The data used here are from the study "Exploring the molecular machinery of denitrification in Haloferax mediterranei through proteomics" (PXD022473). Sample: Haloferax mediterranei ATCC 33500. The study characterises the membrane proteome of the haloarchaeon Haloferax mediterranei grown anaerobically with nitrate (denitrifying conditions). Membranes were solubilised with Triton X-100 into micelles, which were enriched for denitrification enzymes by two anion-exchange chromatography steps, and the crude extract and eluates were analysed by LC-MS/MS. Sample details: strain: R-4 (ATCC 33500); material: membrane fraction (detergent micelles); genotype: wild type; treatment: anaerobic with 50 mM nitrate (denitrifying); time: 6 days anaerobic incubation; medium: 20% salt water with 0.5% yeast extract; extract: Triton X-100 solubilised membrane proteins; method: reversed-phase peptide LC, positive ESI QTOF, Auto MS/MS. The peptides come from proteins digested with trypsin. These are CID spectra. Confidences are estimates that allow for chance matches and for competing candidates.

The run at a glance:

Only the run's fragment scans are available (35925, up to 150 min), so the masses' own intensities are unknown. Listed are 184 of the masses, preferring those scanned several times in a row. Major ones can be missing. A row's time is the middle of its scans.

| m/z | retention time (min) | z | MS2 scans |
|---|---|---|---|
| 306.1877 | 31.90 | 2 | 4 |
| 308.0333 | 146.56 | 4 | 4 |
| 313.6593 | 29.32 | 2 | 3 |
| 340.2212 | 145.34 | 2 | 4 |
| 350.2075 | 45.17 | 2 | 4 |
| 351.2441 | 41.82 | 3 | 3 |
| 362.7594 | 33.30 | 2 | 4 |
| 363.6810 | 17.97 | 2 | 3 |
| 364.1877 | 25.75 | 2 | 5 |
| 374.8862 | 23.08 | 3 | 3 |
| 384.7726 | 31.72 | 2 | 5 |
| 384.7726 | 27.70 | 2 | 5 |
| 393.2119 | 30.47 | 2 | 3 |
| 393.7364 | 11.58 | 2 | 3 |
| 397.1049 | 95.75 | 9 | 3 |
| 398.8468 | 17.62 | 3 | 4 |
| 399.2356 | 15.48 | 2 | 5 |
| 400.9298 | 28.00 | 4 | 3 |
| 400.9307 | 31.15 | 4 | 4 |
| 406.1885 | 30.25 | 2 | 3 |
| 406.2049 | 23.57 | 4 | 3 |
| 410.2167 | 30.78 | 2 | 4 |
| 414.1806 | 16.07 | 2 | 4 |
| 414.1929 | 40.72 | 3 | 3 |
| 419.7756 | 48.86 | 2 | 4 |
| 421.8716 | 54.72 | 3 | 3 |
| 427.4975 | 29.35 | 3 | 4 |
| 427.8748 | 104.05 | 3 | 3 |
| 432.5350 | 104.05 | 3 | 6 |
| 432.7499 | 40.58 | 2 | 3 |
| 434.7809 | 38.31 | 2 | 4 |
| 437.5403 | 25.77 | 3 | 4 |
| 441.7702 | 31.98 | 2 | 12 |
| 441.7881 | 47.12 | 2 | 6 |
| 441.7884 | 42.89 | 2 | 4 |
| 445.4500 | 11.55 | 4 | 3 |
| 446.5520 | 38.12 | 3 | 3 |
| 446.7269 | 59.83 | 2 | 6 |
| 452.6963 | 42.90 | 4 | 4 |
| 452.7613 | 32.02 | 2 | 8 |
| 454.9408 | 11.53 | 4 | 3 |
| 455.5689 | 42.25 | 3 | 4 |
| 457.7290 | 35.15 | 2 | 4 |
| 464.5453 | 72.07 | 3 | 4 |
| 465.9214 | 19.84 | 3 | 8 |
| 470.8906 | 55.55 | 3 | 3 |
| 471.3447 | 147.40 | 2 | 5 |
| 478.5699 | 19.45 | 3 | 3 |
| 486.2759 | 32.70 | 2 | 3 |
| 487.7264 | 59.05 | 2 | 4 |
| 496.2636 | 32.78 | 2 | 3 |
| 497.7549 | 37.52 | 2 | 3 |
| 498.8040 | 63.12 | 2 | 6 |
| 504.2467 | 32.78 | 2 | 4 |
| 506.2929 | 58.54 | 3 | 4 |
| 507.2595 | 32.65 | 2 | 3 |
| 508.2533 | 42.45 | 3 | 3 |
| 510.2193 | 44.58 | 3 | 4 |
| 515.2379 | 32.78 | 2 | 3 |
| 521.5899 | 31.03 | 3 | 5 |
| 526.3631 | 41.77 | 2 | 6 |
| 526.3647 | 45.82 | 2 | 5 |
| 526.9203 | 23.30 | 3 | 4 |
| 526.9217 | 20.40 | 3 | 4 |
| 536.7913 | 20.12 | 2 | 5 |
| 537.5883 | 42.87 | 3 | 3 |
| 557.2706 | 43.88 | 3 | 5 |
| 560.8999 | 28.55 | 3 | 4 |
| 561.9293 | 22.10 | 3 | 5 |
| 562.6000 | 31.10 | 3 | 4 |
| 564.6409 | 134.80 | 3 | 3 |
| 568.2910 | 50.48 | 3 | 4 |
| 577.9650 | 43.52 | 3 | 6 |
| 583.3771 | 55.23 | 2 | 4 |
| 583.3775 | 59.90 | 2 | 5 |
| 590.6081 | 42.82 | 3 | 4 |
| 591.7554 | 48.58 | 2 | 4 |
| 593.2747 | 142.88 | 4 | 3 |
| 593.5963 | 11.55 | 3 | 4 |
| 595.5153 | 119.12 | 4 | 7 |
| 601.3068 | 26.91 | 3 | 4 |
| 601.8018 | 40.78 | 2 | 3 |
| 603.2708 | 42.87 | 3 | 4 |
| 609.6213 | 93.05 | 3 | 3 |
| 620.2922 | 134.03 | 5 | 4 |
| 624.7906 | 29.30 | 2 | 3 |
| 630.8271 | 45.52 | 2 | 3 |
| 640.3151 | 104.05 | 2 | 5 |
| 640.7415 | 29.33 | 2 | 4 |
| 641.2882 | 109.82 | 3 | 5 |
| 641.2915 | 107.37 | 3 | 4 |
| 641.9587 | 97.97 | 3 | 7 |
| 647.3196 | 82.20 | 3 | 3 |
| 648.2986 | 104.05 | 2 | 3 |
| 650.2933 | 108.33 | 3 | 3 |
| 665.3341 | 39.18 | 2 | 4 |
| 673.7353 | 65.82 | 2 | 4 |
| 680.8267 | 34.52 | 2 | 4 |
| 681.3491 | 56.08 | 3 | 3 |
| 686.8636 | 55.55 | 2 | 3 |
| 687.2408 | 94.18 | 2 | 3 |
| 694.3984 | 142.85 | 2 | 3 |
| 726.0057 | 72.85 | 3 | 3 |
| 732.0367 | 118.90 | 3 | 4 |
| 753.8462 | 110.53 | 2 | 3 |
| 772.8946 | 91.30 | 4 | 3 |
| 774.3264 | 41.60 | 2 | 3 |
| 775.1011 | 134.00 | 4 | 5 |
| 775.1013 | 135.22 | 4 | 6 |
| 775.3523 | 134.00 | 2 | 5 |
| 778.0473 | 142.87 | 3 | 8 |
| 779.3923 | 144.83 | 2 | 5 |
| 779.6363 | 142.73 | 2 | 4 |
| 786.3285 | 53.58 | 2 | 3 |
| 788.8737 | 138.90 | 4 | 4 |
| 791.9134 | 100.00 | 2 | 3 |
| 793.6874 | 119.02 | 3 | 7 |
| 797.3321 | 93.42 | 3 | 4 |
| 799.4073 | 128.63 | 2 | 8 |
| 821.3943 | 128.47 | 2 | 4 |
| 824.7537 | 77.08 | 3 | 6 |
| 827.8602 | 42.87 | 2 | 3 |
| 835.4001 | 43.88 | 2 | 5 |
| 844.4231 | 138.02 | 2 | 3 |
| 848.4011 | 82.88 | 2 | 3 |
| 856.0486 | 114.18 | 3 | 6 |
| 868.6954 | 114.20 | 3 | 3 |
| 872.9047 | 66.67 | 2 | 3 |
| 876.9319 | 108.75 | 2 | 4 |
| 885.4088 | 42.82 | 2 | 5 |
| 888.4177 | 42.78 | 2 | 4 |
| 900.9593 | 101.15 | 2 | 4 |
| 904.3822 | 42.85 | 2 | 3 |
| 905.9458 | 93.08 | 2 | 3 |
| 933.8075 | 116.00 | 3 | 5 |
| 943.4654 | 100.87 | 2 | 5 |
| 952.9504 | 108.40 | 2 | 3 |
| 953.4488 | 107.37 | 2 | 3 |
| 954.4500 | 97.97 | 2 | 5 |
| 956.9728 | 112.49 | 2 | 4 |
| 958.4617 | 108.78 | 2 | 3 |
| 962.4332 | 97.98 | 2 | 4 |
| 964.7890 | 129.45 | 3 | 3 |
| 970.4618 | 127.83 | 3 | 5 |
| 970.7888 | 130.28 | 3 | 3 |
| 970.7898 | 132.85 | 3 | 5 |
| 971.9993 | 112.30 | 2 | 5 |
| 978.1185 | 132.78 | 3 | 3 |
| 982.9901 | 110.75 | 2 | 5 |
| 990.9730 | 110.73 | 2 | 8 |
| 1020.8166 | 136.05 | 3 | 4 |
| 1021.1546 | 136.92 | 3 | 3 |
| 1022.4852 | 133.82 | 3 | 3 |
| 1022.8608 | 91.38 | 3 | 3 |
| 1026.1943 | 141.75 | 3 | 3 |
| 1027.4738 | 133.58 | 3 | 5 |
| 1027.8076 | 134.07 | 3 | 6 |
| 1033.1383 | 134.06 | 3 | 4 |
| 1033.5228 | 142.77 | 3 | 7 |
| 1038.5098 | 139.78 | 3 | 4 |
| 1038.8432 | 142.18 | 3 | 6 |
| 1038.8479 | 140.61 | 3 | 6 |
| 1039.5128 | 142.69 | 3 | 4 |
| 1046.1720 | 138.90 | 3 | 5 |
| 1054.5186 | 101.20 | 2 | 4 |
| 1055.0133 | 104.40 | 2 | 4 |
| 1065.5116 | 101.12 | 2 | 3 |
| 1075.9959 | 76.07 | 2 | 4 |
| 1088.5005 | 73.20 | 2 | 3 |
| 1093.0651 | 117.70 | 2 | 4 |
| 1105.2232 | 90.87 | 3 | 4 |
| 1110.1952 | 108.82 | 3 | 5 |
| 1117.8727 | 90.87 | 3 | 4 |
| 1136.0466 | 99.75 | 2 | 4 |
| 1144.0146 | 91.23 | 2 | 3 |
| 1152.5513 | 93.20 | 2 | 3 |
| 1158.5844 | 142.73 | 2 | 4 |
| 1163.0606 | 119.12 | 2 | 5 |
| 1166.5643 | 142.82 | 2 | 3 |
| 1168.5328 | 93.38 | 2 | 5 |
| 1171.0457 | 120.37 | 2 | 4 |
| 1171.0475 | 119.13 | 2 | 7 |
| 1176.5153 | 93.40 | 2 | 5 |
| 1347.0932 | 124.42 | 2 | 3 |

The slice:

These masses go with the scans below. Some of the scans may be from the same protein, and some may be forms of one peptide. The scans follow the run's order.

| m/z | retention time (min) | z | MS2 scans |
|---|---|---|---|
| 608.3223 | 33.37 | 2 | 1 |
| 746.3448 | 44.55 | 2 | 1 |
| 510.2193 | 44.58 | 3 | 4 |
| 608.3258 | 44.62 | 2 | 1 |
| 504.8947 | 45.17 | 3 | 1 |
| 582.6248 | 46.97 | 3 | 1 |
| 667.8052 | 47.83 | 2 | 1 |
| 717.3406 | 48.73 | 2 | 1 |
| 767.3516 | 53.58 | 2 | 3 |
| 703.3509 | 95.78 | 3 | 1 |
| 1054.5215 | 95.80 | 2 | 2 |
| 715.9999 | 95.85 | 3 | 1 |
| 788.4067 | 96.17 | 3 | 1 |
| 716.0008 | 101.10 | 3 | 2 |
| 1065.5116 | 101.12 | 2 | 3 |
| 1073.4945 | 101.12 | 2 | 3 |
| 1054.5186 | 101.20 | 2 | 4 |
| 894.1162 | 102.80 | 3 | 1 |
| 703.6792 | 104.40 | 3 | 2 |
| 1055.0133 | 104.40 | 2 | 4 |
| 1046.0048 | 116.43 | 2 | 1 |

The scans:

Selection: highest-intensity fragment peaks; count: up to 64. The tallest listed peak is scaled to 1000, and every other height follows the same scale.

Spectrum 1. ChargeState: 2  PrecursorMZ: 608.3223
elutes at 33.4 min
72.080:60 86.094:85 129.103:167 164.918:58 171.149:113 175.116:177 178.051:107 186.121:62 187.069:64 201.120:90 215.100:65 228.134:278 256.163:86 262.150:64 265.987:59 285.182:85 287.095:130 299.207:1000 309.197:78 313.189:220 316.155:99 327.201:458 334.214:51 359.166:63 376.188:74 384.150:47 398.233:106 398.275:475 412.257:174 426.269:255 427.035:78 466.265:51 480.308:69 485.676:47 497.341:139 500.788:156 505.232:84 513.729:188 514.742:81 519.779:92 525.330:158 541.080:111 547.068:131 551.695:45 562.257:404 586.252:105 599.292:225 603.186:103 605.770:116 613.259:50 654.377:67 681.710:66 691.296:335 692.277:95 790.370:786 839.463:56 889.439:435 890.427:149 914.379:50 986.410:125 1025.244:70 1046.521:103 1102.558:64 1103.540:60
Top candidate: LGGVVVEGENSR - 99%
Peak annotations: 175.116 -> y1, 262.150 -> y2, 376.188 -> y3, 505.232 -> y4, 562.257 -> y5, 691.296 -> y6, 790.370 -> y7, 889.439 -> y8, 1102.558 -> y11, 228.134 -> b3, 327.201 -> b4, 426.269 -> b5, 525.330 -> b6, 654.377 -> b7, 359.166 -> y3-NH3, 309.197 -> b4-H2O, 299.207 -> a4, 398.275 -> a5, 497.341 -> a6, 187.069 -> int(EG), 256.163 -> int(GVV), 72.080 -> immonium V, 86.094 -> immonium L/I

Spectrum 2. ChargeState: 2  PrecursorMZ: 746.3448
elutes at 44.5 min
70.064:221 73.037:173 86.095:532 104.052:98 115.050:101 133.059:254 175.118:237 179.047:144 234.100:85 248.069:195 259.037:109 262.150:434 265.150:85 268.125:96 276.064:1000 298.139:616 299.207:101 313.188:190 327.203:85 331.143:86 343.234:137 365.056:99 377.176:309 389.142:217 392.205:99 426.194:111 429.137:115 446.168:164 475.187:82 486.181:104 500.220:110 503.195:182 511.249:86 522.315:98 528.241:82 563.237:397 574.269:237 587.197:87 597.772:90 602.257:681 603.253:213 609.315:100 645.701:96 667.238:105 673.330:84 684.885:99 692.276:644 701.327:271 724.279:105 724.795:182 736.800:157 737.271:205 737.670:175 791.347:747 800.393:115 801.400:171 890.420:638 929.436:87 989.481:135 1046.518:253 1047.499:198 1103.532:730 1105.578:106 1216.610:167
Top candidate: DC[Carbamidomethyl]LGGVVVEGEN[Deamidated]SR - 99%
Peak annotations: 175.118 -> y1, 262.150 -> y2, 377.176 -> y3, 563.237 -> y5, 692.276 -> y6, 791.347 -> y7, 890.420 -> y8, 989.481 -> y9, 1046.518 -> y10, 1103.532 -> y11, 1216.610 -> y12, 276.064 -> b2, 389.142 -> b3, 446.168 -> b4, 503.195 -> b5, 602.257 -> b6, 701.327 -> b7, 800.393 -> b8, 929.436 -> b9, 248.069 -> a2, 673.330 -> a7, 115.050 -> int(GG), 313.188 -> int(GGVV), 327.203 -> int(LGGV), 331.143 -> int(C[Carbamidomethyl]LG), 86.095 -> immonium L/I

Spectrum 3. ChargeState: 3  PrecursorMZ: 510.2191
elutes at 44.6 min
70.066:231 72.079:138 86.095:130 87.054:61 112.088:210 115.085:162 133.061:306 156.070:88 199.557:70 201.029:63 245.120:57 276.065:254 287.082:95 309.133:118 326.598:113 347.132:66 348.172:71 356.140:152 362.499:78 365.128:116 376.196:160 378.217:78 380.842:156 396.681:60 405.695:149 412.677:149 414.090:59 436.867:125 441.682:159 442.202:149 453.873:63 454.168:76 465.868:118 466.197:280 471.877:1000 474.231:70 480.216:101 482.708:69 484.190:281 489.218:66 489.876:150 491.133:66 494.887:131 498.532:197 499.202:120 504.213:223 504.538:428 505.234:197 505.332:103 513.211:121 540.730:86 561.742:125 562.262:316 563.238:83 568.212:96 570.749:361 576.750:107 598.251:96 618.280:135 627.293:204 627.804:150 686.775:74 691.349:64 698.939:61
Top candidate: DC[Carbamidomethyl]LGGVVVEGENSR with a calcium ion in place of two protons (+37.947 Da) (unlocalised) - 40%
Peak annotations: 376.196 -> y3, 505.234 -> y4, 562.262 -> y5, 365.128 -> y6(2+), 570.749 -> y11(2+), 627.293 -> y12(2+), 471.877 -> y13(3+), 276.065 -> b2, 245.120 -> y2-NH3, 561.742 -> y11-H2O(2+), 618.280 -> y12-H2O(2+), 504.213 -> parent-H2O(3+), 504.538 -> parent-NH3(3+), 72.079 -> immonium V, 86.095 -> immonium L/I, 87.054 -> immonium N, 112.088 -> immonium R-NH3

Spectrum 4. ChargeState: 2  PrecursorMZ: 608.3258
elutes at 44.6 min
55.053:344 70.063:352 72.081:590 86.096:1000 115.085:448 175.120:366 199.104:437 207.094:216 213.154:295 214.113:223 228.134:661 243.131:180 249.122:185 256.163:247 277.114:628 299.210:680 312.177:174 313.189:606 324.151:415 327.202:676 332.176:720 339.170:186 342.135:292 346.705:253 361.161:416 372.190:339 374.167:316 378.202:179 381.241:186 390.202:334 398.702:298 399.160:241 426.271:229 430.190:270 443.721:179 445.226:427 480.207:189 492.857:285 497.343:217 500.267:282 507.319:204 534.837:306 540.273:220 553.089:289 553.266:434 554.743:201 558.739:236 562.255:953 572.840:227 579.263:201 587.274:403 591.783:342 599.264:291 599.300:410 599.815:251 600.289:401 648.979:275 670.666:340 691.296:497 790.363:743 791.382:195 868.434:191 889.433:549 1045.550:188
The same precursor as scan 1, but 11 min later. Recurring here: that scan's b3, b4, b5, y1, y5, y6, y7 and y8.
Top candidate: LGGVVVEGENSR - 90%
Peak annotations: 175.120 -> y1, 562.255 -> y5, 691.296 -> y6, 790.363 -> y7, 889.433 -> y8, 445.226 -> y8(2+), 228.134 -> b3, 327.202 -> b4, 426.271 -> b5, 507.319 -> b6-H2O, 299.210 -> a4, 599.815 -> parent-NH3(2+), 256.163 -> int(GVV), 313.189 -> int(GGVV), 72.081 -> immonium V, 86.096 -> immonium L/I

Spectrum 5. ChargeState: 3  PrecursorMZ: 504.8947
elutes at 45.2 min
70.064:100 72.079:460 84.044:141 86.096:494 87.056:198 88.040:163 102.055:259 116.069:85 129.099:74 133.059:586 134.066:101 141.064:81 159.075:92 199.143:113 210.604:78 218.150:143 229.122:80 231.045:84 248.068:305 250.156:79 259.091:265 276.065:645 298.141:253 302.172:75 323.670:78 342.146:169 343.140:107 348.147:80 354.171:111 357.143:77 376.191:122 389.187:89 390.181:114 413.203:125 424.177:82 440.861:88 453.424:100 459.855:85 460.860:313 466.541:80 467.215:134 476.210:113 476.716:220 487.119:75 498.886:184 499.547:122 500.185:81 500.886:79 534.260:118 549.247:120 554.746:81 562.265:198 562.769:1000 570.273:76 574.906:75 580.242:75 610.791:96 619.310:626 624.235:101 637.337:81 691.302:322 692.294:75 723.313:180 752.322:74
Top candidate: no peptide assigned

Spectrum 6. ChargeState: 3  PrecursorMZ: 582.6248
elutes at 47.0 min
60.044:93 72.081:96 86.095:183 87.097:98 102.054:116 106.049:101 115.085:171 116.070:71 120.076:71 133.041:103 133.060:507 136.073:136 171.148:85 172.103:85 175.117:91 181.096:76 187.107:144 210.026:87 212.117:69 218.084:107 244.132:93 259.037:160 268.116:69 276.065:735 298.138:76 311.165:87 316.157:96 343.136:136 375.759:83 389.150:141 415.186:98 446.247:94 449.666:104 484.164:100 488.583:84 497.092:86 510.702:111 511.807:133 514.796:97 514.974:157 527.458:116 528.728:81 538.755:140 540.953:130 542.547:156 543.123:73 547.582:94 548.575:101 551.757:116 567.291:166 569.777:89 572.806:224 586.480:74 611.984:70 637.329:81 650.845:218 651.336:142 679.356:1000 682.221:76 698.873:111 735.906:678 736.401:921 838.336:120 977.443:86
Against scan 2, the neutral mass is about 254.18 Da heavier. Recurring here: that scan's b2, b3 and y1.
Top candidate: DC[Carbamidomethyl]LGGVVVEGENSRVR - 90%
Peak annotations: 175.117 -> y1, 572.806 -> y10(2+), 650.845 -> y12(2+), 679.356 -> y13(2+), 735.906 -> y14(2+), 276.065 -> b2, 389.150 -> b3, 60.044 -> immonium S, 72.081 -> immonium V, 86.095 -> immonium L/I, 102.054 -> immonium E, 736.401 -> y14(2+) M+1

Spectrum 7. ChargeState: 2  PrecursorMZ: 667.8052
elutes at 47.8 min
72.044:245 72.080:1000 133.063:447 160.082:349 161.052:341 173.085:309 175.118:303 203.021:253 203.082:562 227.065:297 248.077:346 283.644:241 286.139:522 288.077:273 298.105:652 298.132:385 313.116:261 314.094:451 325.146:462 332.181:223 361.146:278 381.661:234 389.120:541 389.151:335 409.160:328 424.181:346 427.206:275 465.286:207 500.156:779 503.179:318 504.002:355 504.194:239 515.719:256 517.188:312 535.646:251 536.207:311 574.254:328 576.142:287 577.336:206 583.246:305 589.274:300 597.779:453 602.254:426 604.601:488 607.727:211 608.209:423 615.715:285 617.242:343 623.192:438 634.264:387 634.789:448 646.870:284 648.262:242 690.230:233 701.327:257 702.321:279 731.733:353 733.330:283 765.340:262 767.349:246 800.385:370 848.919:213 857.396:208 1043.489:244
Top candidate: DC[Carbamidomethyl]LGGVVVEGENS - 40%
Peak annotations: 634.264 -> y6, 733.330 -> y7, 389.151 -> b3, 503.179 -> b5, 602.254 -> b6, 701.327 -> b7, 800.385 -> b8, 389.120 -> y4-NH3, 517.188 -> y5-H2O, 617.242 -> y6-NH3, 361.146 -> a3, 72.080 -> immonium V

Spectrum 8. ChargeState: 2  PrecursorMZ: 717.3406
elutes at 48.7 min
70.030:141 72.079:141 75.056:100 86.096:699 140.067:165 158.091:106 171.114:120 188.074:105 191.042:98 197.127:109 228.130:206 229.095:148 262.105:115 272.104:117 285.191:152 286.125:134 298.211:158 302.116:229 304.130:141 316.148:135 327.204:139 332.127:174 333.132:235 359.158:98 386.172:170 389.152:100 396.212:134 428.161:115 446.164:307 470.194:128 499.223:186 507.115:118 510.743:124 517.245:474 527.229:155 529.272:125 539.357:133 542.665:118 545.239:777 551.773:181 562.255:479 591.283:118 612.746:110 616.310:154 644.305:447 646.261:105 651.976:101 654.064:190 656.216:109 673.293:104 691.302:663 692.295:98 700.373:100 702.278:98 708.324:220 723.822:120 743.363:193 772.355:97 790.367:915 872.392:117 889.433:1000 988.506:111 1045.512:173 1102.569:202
Against scan 4, the neutral mass is about 218.03 Da heavier. Recurring here: scan 4's y5, y6, y7 and y8. Shifted by that mass: that scan's b3 to 446.164 (b5 here), b4 to 545.239 (b6 here), b5 to 644.305 (b7 here).
Top candidate: DCLGGVVVEGENSR - 99%
Peak annotations: 562.255 -> y5, 691.302 -> y6, 790.367 -> y7, 889.433 -> y8, 988.506 -> y9, 1045.512 -> y10, 1102.569 -> y11, 551.773 -> y11(2+), 332.127 -> b3, 389.152 -> b4, 446.164 -> b5, 545.239 -> b6, 644.305 -> b7, 743.363 -> b8, 158.091 -> y1-NH3, 673.293 -> y6-H2O, 772.355 -> y7-H2O, 428.161 -> b5-H2O, 527.229 -> b6-H2O, 304.130 -> a3, 517.245 -> a6, 616.310 -> a7, 708.324 -> parent-H2O(2+), 171.114 -> int(LG), 298.211 -> int(VVV), 327.204 -> int(LGGV), 72.079 -> immonium V, 86.096 -> immonium L/I

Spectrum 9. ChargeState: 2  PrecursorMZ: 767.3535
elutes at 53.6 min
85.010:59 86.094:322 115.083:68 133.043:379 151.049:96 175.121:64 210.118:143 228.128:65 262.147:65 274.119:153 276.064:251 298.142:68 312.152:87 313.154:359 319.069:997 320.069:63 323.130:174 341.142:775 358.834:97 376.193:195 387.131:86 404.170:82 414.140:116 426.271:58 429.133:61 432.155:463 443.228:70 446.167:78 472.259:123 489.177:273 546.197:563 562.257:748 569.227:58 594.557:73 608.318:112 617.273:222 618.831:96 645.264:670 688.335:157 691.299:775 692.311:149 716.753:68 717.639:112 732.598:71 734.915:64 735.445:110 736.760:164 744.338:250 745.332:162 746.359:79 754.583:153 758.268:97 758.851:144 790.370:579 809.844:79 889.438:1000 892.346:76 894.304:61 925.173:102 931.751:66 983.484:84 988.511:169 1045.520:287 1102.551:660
Relative to scan 8, this peptide measures about 100.03 Da heavier. Recurring here: scan 8's y5, y6, y7, y8, y9, y10 and y11. Shifted by that mass: that scan's b3 to 432.155, b4 to 489.177, b5 to 546.197, b6 to 645.264, b7 to 744.338.
Top candidate: [Carbamyl]-DC[Carbamidomethyl]LGGVVVEGENSR - 90%
Peak annotations: 175.121 -> y1, 262.147 -> y2, 376.193 -> y3, 562.257 -> y5, 691.299 -> y6, 790.370 -> y7, 889.438 -> y8, 988.511 -> y9, 1045.520 -> y10, 1102.551 -> y11, 608.318 -> y12(2+), 688.335 -> y13(2+), 319.069 -> b2, 432.155 -> b3, 489.177 -> b4, 546.197 -> b5, 645.264 -> b6, 744.338 -> b7, 414.140 -> b3-H2O, 617.273 -> a6, 274.119 -> int(C[Carbamidomethyl]L), 86.094 -> immonium L/I, 133.043 -> immonium C(cam)

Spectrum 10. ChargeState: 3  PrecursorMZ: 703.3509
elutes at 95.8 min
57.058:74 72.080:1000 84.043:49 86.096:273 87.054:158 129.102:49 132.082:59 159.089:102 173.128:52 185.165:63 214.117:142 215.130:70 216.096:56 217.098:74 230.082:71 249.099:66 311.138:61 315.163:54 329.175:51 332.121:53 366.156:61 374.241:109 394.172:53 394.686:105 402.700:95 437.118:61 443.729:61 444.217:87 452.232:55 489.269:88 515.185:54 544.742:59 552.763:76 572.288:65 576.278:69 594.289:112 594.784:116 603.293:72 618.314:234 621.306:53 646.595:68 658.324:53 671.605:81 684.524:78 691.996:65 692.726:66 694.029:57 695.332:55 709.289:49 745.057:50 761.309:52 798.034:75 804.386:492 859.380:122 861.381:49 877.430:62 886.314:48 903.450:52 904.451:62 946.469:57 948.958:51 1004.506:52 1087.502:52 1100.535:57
Top candidate: VNNTFDSVLNTVWEDNLK - 90%
Peak annotations: 374.241 -> y3, 489.269 -> y4, 618.314 -> y5, 804.386 -> y6, 402.700 -> y6(2+), 903.450 -> y7, 452.232 -> y7(2+), 1004.506 -> y8, 214.117 -> b2, 576.278 -> b5, 129.102 -> y1-H2O, 1100.535 -> y9-H2O, 311.138 -> b3-NH3, 761.309 -> b7-NH3, 859.380 -> b8-H2O, 1087.502 -> b10-NH3, 216.096 -> int(NT), 72.080 -> immonium V, 84.043 -> immonium E-H2O, 86.096 -> immonium L/I, 87.054 -> immonium N, 159.089 -> immonium W

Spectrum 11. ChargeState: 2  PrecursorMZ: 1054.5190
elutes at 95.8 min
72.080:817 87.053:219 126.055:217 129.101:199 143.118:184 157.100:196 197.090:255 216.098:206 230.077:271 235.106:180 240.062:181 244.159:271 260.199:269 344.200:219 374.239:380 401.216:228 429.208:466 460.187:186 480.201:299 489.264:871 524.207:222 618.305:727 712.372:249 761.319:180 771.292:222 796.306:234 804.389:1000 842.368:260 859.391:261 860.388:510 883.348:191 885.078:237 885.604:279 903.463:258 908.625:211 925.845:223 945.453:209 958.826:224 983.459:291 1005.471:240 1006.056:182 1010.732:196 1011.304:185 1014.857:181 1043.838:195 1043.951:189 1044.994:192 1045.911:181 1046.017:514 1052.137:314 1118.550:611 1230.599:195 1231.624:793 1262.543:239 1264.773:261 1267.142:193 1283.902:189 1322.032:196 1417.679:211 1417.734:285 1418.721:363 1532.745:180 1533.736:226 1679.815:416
The same neutral mass as scan 10, at another charge and at about the same time. The peaks in common include that scan's y3, y4, y5, y6 and y7.
Top candidate: VNNTFDSVLNTVWEDNLK - 99%
Peak annotations: 260.199 -> y2, 374.239 -> y3, 489.264 -> y4, 618.305 -> y5, 804.389 -> y6, 903.463 -> y7, 1118.550 -> y9, 1231.624 -> y10, 1417.734 -> y12, 1532.745 -> y13, 1679.815 -> y14, 429.208 -> b4, 129.101 -> y1-H2O, 197.090 -> b2-NH3, 761.319 -> b7-NH3, 859.391 -> b8-H2O, 860.388 -> b8-NH3, 401.216 -> a4, 1046.017 -> parent-NH3(2+), 216.098 -> int(NT), 230.077 -> int(DN), 72.080 -> immonium V, 1533.736 -> y13 M+1

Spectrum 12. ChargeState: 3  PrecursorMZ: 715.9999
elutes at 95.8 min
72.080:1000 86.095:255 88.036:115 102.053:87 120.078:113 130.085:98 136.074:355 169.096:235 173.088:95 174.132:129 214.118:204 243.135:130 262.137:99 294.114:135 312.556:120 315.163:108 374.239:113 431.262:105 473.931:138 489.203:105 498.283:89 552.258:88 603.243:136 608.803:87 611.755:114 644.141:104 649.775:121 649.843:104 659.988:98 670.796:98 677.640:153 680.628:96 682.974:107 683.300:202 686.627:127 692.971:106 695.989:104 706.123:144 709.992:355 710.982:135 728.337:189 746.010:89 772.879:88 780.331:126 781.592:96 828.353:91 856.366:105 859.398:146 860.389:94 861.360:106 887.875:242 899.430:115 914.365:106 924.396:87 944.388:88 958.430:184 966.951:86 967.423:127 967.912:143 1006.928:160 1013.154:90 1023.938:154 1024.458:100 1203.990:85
Top candidate: unknown

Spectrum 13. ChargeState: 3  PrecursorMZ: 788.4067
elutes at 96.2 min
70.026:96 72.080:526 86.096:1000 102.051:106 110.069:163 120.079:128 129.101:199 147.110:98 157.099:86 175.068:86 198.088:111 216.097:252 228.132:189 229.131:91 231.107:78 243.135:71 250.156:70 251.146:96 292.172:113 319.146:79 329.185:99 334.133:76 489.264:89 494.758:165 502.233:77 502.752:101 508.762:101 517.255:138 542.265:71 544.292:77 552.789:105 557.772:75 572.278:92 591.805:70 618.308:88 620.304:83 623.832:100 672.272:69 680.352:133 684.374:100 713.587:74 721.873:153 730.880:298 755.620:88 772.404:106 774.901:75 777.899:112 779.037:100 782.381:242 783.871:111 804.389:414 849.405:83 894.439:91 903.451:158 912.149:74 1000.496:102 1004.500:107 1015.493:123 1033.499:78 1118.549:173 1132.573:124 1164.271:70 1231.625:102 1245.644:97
Relative to scan 10, the neutral mass is about 255.17 Da heavier. Shared peaks include that scan's y4, y5, y6, y7 and y8.
Top candidate: VRVNNTFDSVLNTVWEDNLK - 99%
Peak annotations: 147.110 -> y1, 489.264 -> y4, 618.308 -> y5, 804.389 -> y6, 903.451 -> y7, 1004.500 -> y8, 502.752 -> y8(2+), 1118.549 -> y9, 1231.625 -> y10, 292.172 -> b5(2+), 684.374 -> b6, 1033.499 -> b9, 517.255 -> b9(2+), 1132.573 -> b10, 1245.644 -> b11, 680.352 -> b12(2+), 730.880 -> b13(2+), 129.101 -> y1-H2O, 120.079 -> b2-NH3(2+), 1015.493 -> b9-H2O, 721.873 -> b13-H2O(2+), 198.088 -> int(NT-H2O), 216.097 -> int(NT), 228.132 -> int(LN), 72.080 -> immonium V, 86.096 -> immonium L/I

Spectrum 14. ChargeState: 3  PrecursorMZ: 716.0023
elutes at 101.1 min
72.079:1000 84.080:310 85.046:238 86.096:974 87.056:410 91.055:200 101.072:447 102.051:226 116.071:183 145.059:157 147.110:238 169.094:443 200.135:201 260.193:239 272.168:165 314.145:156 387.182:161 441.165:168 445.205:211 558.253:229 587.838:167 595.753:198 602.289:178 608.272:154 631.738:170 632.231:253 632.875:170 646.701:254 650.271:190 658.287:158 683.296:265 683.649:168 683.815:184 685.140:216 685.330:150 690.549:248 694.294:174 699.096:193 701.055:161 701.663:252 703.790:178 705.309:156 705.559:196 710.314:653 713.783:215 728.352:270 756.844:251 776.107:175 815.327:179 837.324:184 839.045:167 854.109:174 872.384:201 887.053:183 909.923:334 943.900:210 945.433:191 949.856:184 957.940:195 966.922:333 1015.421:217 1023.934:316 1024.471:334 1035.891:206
Top candidate: no reliable match

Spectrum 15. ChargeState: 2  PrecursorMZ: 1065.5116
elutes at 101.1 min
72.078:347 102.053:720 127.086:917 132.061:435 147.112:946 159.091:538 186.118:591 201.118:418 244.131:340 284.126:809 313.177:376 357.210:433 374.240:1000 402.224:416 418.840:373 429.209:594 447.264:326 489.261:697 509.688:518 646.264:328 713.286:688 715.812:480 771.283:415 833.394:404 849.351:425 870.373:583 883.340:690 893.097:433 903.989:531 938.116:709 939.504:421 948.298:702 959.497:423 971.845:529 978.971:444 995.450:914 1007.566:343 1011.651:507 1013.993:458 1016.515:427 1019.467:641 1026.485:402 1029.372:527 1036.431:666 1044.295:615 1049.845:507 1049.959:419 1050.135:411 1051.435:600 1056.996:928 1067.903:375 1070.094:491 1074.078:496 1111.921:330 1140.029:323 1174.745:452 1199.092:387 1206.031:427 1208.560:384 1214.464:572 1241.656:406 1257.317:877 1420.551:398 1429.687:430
Top candidate: VNNTFDSVLNTVWEDNLK and a sodium ion in place of a proton (+21.982 Da), position not fixed by the fragments - 40%
Peak annotations: 147.112 -> y1, 374.240 -> y3, 489.261 -> y4, 1026.485 -> y8, 429.209 -> b4, 357.210 -> y3-NH3, 1056.996 -> parent-NH3(2+), 159.091 -> immonium W

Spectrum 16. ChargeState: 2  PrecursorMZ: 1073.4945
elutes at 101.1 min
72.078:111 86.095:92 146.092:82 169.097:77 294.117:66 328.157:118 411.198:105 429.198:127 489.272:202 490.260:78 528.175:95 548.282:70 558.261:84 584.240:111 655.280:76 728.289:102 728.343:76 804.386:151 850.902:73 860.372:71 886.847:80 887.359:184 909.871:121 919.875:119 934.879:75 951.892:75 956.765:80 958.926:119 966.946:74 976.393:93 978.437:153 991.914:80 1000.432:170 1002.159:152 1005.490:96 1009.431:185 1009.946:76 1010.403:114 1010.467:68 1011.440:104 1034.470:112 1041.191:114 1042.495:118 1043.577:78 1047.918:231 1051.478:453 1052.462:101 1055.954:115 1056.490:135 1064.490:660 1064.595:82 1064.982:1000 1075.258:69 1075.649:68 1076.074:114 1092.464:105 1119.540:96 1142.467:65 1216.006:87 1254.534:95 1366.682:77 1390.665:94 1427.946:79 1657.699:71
Top candidate: VNNTFDSVLNTVWEDNLK + a calcium ion in place of two protons (+37.947 Da) (site open) - 40%
Peak annotations: 489.272 -> y4, 804.386 -> y6, 966.946 -> y16(2+), 328.157 -> b3, 1142.467 -> b10, 1657.699 -> b14, 411.198 -> b4-H2O, 558.261 -> b5-H2O, 1010.403 -> b9-H2O, 1064.490 -> parent-H2O(2+), 1064.982 -> parent-NH3(2+), 72.078 -> immonium V, 86.095 -> immonium L/I

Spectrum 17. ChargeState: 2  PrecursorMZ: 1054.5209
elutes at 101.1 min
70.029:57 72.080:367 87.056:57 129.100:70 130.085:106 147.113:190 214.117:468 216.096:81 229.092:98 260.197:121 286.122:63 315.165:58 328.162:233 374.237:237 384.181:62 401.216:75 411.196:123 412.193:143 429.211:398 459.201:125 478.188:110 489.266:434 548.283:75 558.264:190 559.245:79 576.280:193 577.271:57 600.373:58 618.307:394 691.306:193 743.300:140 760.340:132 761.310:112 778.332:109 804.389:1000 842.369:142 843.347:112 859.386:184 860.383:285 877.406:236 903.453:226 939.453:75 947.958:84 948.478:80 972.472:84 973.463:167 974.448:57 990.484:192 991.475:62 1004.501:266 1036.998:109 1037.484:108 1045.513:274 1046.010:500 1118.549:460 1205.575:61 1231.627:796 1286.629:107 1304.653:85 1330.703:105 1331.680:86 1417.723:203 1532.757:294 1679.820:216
Same neutral mass as scan 10, in a different charge state, but 5 min later. Recurring here: scan 10's b2, b5, y3, y4, y5, y6, y7 and y8.
Top candidate: VNNTFDSVLNTVWEDNLK - 99%
Peak annotations: 147.113 -> y1, 260.197 -> y2, 374.237 -> y3, 489.266 -> y4, 618.307 -> y5, 804.389 -> y6, 903.453 -> y7, 1004.501 -> y8, 1118.549 -> y9, 1231.627 -> y10, 1330.703 -> y11, 1417.723 -> y12, 1532.757 -> y13, 1679.820 -> y14, 947.958 -> y16(2+), 214.117 -> b2, 328.162 -> b3, 429.211 -> b4, 576.280 -> b5, 691.306 -> b6, 778.332 -> b7, 877.406 -> b8, 990.484 -> b9, 1205.575 -> b11, 1304.653 -> b12, 130.085 -> y1-NH3, 939.453 -> y16-NH3(2+), 411.196 -> b4-H2O, 558.264 -> b5-H2O, 559.245 -> b5-NH3, 760.340 -> b7-H2O, 761.310 -> b7-NH3, 859.386 -> b8-H2O, 860.383 -> b8-NH3, 972.472 -> b9-H2O, 973.463 -> b9-NH3, 1286.629 -> b12-H2O, 401.216 -> a4, 548.283 -> a5, 1045.513 -> parent-H2O(2+), 1046.010 -> parent-NH3(2+), 216.096 -> int(NT), 229.092 -> int(NN), 315.165 -> int(NTV), 72.080 -> immonium V, 87.056 -> immonium N

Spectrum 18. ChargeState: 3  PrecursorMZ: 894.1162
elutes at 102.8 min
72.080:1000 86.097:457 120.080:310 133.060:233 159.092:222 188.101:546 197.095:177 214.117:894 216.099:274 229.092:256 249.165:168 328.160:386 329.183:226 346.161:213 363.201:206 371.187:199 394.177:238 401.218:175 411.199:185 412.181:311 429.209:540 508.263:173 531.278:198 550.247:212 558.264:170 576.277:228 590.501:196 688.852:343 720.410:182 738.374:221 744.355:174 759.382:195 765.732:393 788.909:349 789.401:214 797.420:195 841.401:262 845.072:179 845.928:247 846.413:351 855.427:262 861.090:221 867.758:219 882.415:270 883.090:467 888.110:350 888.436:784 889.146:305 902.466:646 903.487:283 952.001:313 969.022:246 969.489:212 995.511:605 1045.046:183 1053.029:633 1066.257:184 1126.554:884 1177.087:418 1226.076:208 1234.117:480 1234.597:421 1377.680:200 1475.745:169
Against scan 10, the neutral mass is about 572.30 Da heavier. Recurring here: scan 10's b2 and b5. Moved by the same mass, divided by the ion's charge: that scan's y6(2+) to 688.852 (y11(2+) here), y7 to 1475.745 (y12 here), y7(2+) to 738.374 (y12(2+) here).
Top candidate: VNNTFDSVLNTVWEDNLKEVSTR - 99%
Peak annotations: 363.201 -> y3, 531.278 -> y9(2+), 688.852 -> y11(2+), 1475.745 -> y12, 738.374 -> y12(2+), 788.909 -> y13(2+), 845.928 -> y14(2+), 902.466 -> y15(2+), 952.001 -> y16(2+), 995.511 -> y17(2+), 1053.029 -> y18(2+), 1126.554 -> y19(2+), 1177.087 -> y20(2+), 1234.117 -> y21(2+), 861.090 -> y22(3+), 214.117 -> b2, 328.160 -> b3, 429.209 -> b4, 576.277 -> b5, 197.095 -> b2-NH3, 411.199 -> b4-H2O, 412.181 -> b4-NH3, 558.264 -> b5-H2O, 888.110 -> parent-H2O(3+), 888.436 -> parent-NH3(3+), 188.101 -> int(NT-CO), 216.099 -> int(NT), 229.092 -> int(NN), 329.183 -> int(LNT), 72.080 -> immonium V, 86.097 -> immonium L/I, 120.080 -> immonium F, 159.092 -> immonium W

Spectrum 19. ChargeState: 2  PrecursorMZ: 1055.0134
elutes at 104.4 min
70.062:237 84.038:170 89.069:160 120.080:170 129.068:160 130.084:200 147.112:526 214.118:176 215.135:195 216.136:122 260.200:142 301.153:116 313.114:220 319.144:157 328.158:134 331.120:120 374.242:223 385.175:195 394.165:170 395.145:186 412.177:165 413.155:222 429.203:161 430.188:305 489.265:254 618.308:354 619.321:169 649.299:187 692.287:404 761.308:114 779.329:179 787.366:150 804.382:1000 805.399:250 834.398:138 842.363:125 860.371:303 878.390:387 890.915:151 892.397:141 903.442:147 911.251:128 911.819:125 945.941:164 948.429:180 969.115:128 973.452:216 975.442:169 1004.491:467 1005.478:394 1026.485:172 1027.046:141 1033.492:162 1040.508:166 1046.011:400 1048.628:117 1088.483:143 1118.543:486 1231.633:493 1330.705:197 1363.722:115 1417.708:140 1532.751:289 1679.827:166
Relative to scan 10, the neutral mass is about 0.98 Da heavier. The peaks in common include that scan's b2, y3, y4, y5, y6, y7 and y8.
Top candidate: VNN[Deamidated]TFDSVLNTVWEDNLK - 70% / VN[Deamidated]NTFDSVLNTVWEDNLK - 5%
These differ only in where the modification sits.
Peak annotations (top candidate): 147.112 -> y1, 260.200 -> y2, 374.242 -> y3, 489.265 -> y4, 618.308 -> y5, 804.382 -> y6, 903.442 -> y7, 1004.491 -> y8, 1118.543 -> y9, 1231.633 -> y10, 1330.705 -> y11, 1417.708 -> y12, 1532.751 -> y13, 1679.827 -> y14, 1005.478 -> y17(2+), 214.118 -> b2, 430.188 -> b4, 692.287 -> b6, 779.329 -> b7, 878.390 -> b8, 787.366 -> y6-NH3, 412.177 -> b4-H2O, 761.308 -> b7-H2O, 860.371 -> b8-H2O, 973.452 -> b9-H2O, 1088.483 -> b10-NH3, 301.153 -> a3, 1046.011 -> parent-H2O(2+), 120.080 -> immonium F

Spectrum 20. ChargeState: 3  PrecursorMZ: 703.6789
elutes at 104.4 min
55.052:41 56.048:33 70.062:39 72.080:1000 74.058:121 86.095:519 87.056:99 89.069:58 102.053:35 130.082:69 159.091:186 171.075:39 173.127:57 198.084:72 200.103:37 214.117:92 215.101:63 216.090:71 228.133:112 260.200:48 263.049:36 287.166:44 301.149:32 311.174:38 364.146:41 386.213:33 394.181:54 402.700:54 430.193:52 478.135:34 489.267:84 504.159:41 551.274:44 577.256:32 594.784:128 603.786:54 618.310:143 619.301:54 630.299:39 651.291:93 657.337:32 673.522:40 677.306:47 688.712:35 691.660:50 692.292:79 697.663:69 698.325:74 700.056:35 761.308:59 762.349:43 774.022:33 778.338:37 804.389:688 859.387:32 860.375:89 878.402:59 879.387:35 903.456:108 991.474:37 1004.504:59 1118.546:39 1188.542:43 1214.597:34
Relative to scan 10, the neutral mass is about 0.98 Da heavier. Recurring here: that scan's y4, y5, y6, y6(2+), y7 and y8. Shifted by that mass: scan 10's b2 to 215.101, b5 to 577.256.
Top candidate: VN[Deamidated]NTFDSVLNTVWEDNLK - 65% / VNN[Deamidated]TFDSVLNTVWEDNLK - 30%
These differ only in where the modification sits.
Peak annotations (top candidate): 260.200 -> y2, 489.267 -> y4, 618.310 -> y5, 804.389 -> y6, 402.700 -> y6(2+), 903.456 -> y7, 1004.504 -> y8, 1118.546 -> y9, 215.101 -> b2, 430.193 -> b4, 577.256 -> b5, 692.292 -> b6, 878.402 -> b8, 991.474 -> b9, 394.181 -> y6-NH3(2+), 1214.597 -> y10-NH3, 657.337 -> y11-NH3(2+), 761.308 -> b7-H2O, 860.375 -> b8-H2O, 1188.542 -> b11-H2O, 301.149 -> a3, 697.663 -> parent-H2O(3+), 228.133 -> int(LN), 72.080 -> immonium V, 86.095 -> immonium L/I, 87.056 -> immonium N, 159.091 -> immonium W

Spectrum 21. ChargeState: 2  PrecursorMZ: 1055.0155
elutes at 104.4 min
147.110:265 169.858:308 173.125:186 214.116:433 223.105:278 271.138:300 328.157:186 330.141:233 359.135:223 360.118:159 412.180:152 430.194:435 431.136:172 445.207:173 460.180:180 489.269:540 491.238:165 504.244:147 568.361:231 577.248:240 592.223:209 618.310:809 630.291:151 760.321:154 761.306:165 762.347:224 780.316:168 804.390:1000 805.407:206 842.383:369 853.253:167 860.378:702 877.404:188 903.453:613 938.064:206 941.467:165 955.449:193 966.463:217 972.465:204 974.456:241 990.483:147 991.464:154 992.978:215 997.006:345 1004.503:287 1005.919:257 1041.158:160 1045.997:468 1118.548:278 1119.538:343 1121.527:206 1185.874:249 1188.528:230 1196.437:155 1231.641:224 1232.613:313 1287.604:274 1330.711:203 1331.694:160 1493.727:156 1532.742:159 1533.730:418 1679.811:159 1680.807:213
Relative to scan 10, the neutral mass is about 0.99 Da heavier. Recurring here: that scan's b2, y4, y5, y6, y7 and y8.
Top candidate: VNNTFDSVLN[Deamidated]TVWEDNLK - 55% / VNN[Deamidated]TFDSVLNTVWEDNLK - 25%
These differ only in where the modification sits.
Peak annotations (top candidate): 147.110 -> y1, 489.269 -> y4, 618.310 -> y5, 804.390 -> y6, 903.453 -> y7, 1004.503 -> y8, 1119.538 -> y9, 1232.613 -> y10, 1331.694 -> y11, 1533.730 -> y13, 1680.807 -> y14, 214.116 -> b2, 328.157 -> b3, 877.404 -> b8, 990.483 -> b9, 412.180 -> b4-NH3, 760.321 -> b7-H2O, 761.306 -> b7-NH3, 860.378 -> b8-NH3, 972.465 -> b9-H2O, 1287.604 -> b12-H2O, 1045.997 -> parent-H2O(2+), 330.141 -> int(NNT)

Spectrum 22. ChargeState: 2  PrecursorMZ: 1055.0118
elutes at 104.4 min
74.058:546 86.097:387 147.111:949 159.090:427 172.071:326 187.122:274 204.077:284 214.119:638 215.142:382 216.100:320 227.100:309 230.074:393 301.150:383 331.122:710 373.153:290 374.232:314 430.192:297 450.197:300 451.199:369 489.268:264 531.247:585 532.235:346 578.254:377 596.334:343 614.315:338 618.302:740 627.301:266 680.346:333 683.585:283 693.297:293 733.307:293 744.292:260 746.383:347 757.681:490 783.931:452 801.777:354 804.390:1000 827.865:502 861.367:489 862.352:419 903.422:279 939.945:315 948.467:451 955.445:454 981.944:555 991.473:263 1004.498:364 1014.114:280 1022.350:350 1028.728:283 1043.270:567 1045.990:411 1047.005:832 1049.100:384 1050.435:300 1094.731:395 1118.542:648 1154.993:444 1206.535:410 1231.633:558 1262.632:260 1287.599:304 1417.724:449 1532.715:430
Compared with scan 10, the neutral mass is about 0.98 Da heavier. Recurring here: scan 10's b2, y3, y4, y5, y6 and y8.
Top candidate: VNN[Deamidated]TFDSVLNTVWEDNLK - 95%
Peak annotations: 147.111 -> y1, 374.232 -> y3, 489.268 -> y4, 618.302 -> y5, 804.390 -> y6, 1004.498 -> y8, 1118.542 -> y9, 1231.633 -> y10, 1417.724 -> y12, 948.467 -> y16(2+), 214.119 -> b2, 430.192 -> b4, 991.473 -> b9, 939.945 -> y16-NH3(2+), 861.367 -> b8-NH3, 1287.599 -> b12-H2O, 301.150 -> a3, 1045.990 -> parent-H2O(2+), 331.122 -> int(NN[Deamidated]T), 86.097 -> immonium L/I, 159.090 -> immonium W

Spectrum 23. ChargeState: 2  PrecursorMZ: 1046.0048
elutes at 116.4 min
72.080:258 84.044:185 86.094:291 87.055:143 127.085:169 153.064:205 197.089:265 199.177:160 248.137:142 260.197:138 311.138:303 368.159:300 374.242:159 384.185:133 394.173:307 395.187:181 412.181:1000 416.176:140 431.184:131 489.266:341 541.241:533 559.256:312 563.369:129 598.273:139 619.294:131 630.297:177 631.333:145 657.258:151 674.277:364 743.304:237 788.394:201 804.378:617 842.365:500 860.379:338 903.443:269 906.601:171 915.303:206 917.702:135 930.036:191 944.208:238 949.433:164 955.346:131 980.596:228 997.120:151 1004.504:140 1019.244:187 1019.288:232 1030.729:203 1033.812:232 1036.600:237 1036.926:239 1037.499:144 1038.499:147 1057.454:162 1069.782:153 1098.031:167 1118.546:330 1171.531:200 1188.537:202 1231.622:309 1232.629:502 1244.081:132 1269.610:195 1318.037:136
Against scan 11, the neutral mass is about 17.03 Da lighter. Shared peaks include scan 11's y2, y3, y4, y6, y7, y9 and y10. Shifted by that mass: scan 11's b4 to 412.181.
Top candidate: VN[Ammonia-loss]NTFDSVLNTVWEDNLK - 60% / VNN[Ammonia-loss]TFDSVLNTVWEDNLK - 15%
These differ only in where the modification sits.
Peak annotations (top candidate): 260.197 -> y2, 374.242 -> y3, 489.266 -> y4, 804.378 -> y6, 903.443 -> y7, 1004.504 -> y8, 1118.546 -> y9, 1231.622 -> y10, 197.089 -> b2, 311.138 -> b3, 412.181 -> b4, 559.256 -> b5, 674.277 -> b6, 860.379 -> b8, 1188.537 -> b11, 394.173 -> b4-H2O, 541.241 -> b5-H2O, 657.258 -> b6-NH3, 743.304 -> b7-H2O, 842.365 -> b8-H2O, 1171.531 -> b11-NH3, 1269.610 -> b12-H2O, 384.185 -> a4, 1037.499 -> parent-NH3(2+), 72.080 -> immonium V, 84.044 -> immonium E-H2O, 86.094 -> immonium L/I, 87.055 -> immonium N

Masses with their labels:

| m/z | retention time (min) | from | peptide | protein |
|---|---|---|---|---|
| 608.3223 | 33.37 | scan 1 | LGGVVVEGENSR | atpE |
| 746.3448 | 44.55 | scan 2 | DC[Carbamidomethyl]LGGVVVEGEN[Deamidated]SR | atpE |
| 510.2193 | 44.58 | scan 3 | DC[Carbamidomethyl]LGGVVVEGENSR plus a calcium ion in place of two protons (+37.947 Da), site not determined (only a guess) | atpE, if the peptide is right |
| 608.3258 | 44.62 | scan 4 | LGGVVVEGENSR | atpE |
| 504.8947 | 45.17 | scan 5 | unassigned | - |
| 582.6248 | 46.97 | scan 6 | DC[Carbamidomethyl]LGGVVVEGENSRVR | atpE |
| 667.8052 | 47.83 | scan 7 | DC[Carbamidomethyl]LGGVVVEGENS (only a guess) | atpE, if the peptide is right |
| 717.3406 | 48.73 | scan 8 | DCLGGVVVEGENSR | atpE |
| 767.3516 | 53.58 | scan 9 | [Carbamyl]-DC[Carbamidomethyl]LGGVVVEGENSR | atpE |
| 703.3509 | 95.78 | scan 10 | VNNTFDSVLNTVWEDNLK | atpE |
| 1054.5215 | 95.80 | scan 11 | VNNTFDSVLNTVWEDNLK | atpE |
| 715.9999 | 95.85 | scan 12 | unassigned | - |
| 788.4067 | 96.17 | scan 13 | VRVNNTFDSVLNTVWEDNLK | atpE |
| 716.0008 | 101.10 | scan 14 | unassigned | - |
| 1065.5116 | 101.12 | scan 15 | VNNTFDSVLNTVWEDNLK with a sodium ion in place of a proton (+21.982 Da); the site is not settled (only a guess) | atpE, if the peptide is right |
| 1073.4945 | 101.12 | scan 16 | VNNTFDSVLNTVWEDNLK with a calcium ion in place of two protons (+37.947 Da); the site is not settled (only a guess) | atpE, if the peptide is right |
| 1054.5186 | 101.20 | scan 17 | VNNTFDSVLNTVWEDNLK | atpE |
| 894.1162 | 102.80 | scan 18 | VNNTFDSVLNTVWEDNLKEVSTR | atpE |
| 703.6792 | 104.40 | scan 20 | VN[Deamidated]NTFDSVLNTVWEDNLK (site uncertain) | atpE |
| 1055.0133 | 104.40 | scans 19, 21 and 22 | VNN[Deamidated]TFDSVLNTVWEDNLK | atpE |
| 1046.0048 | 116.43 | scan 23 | VN[Ammonia-loss]NTFDSVLNTVWEDNLK (uncertain) | atpE, if the peptide is right |

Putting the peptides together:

- Scans 1, 2, 4, 6, 8, 9, 10, 11, 13, 17, 18, 20, 21 and 22: 6 peptides of A-type ATP synthase subunit E (atpE, I3R1C8). These scans cover residues 151-189 of its 194 residues. Scans 3, 7, 15, 16, 19 and 23 may belong here too.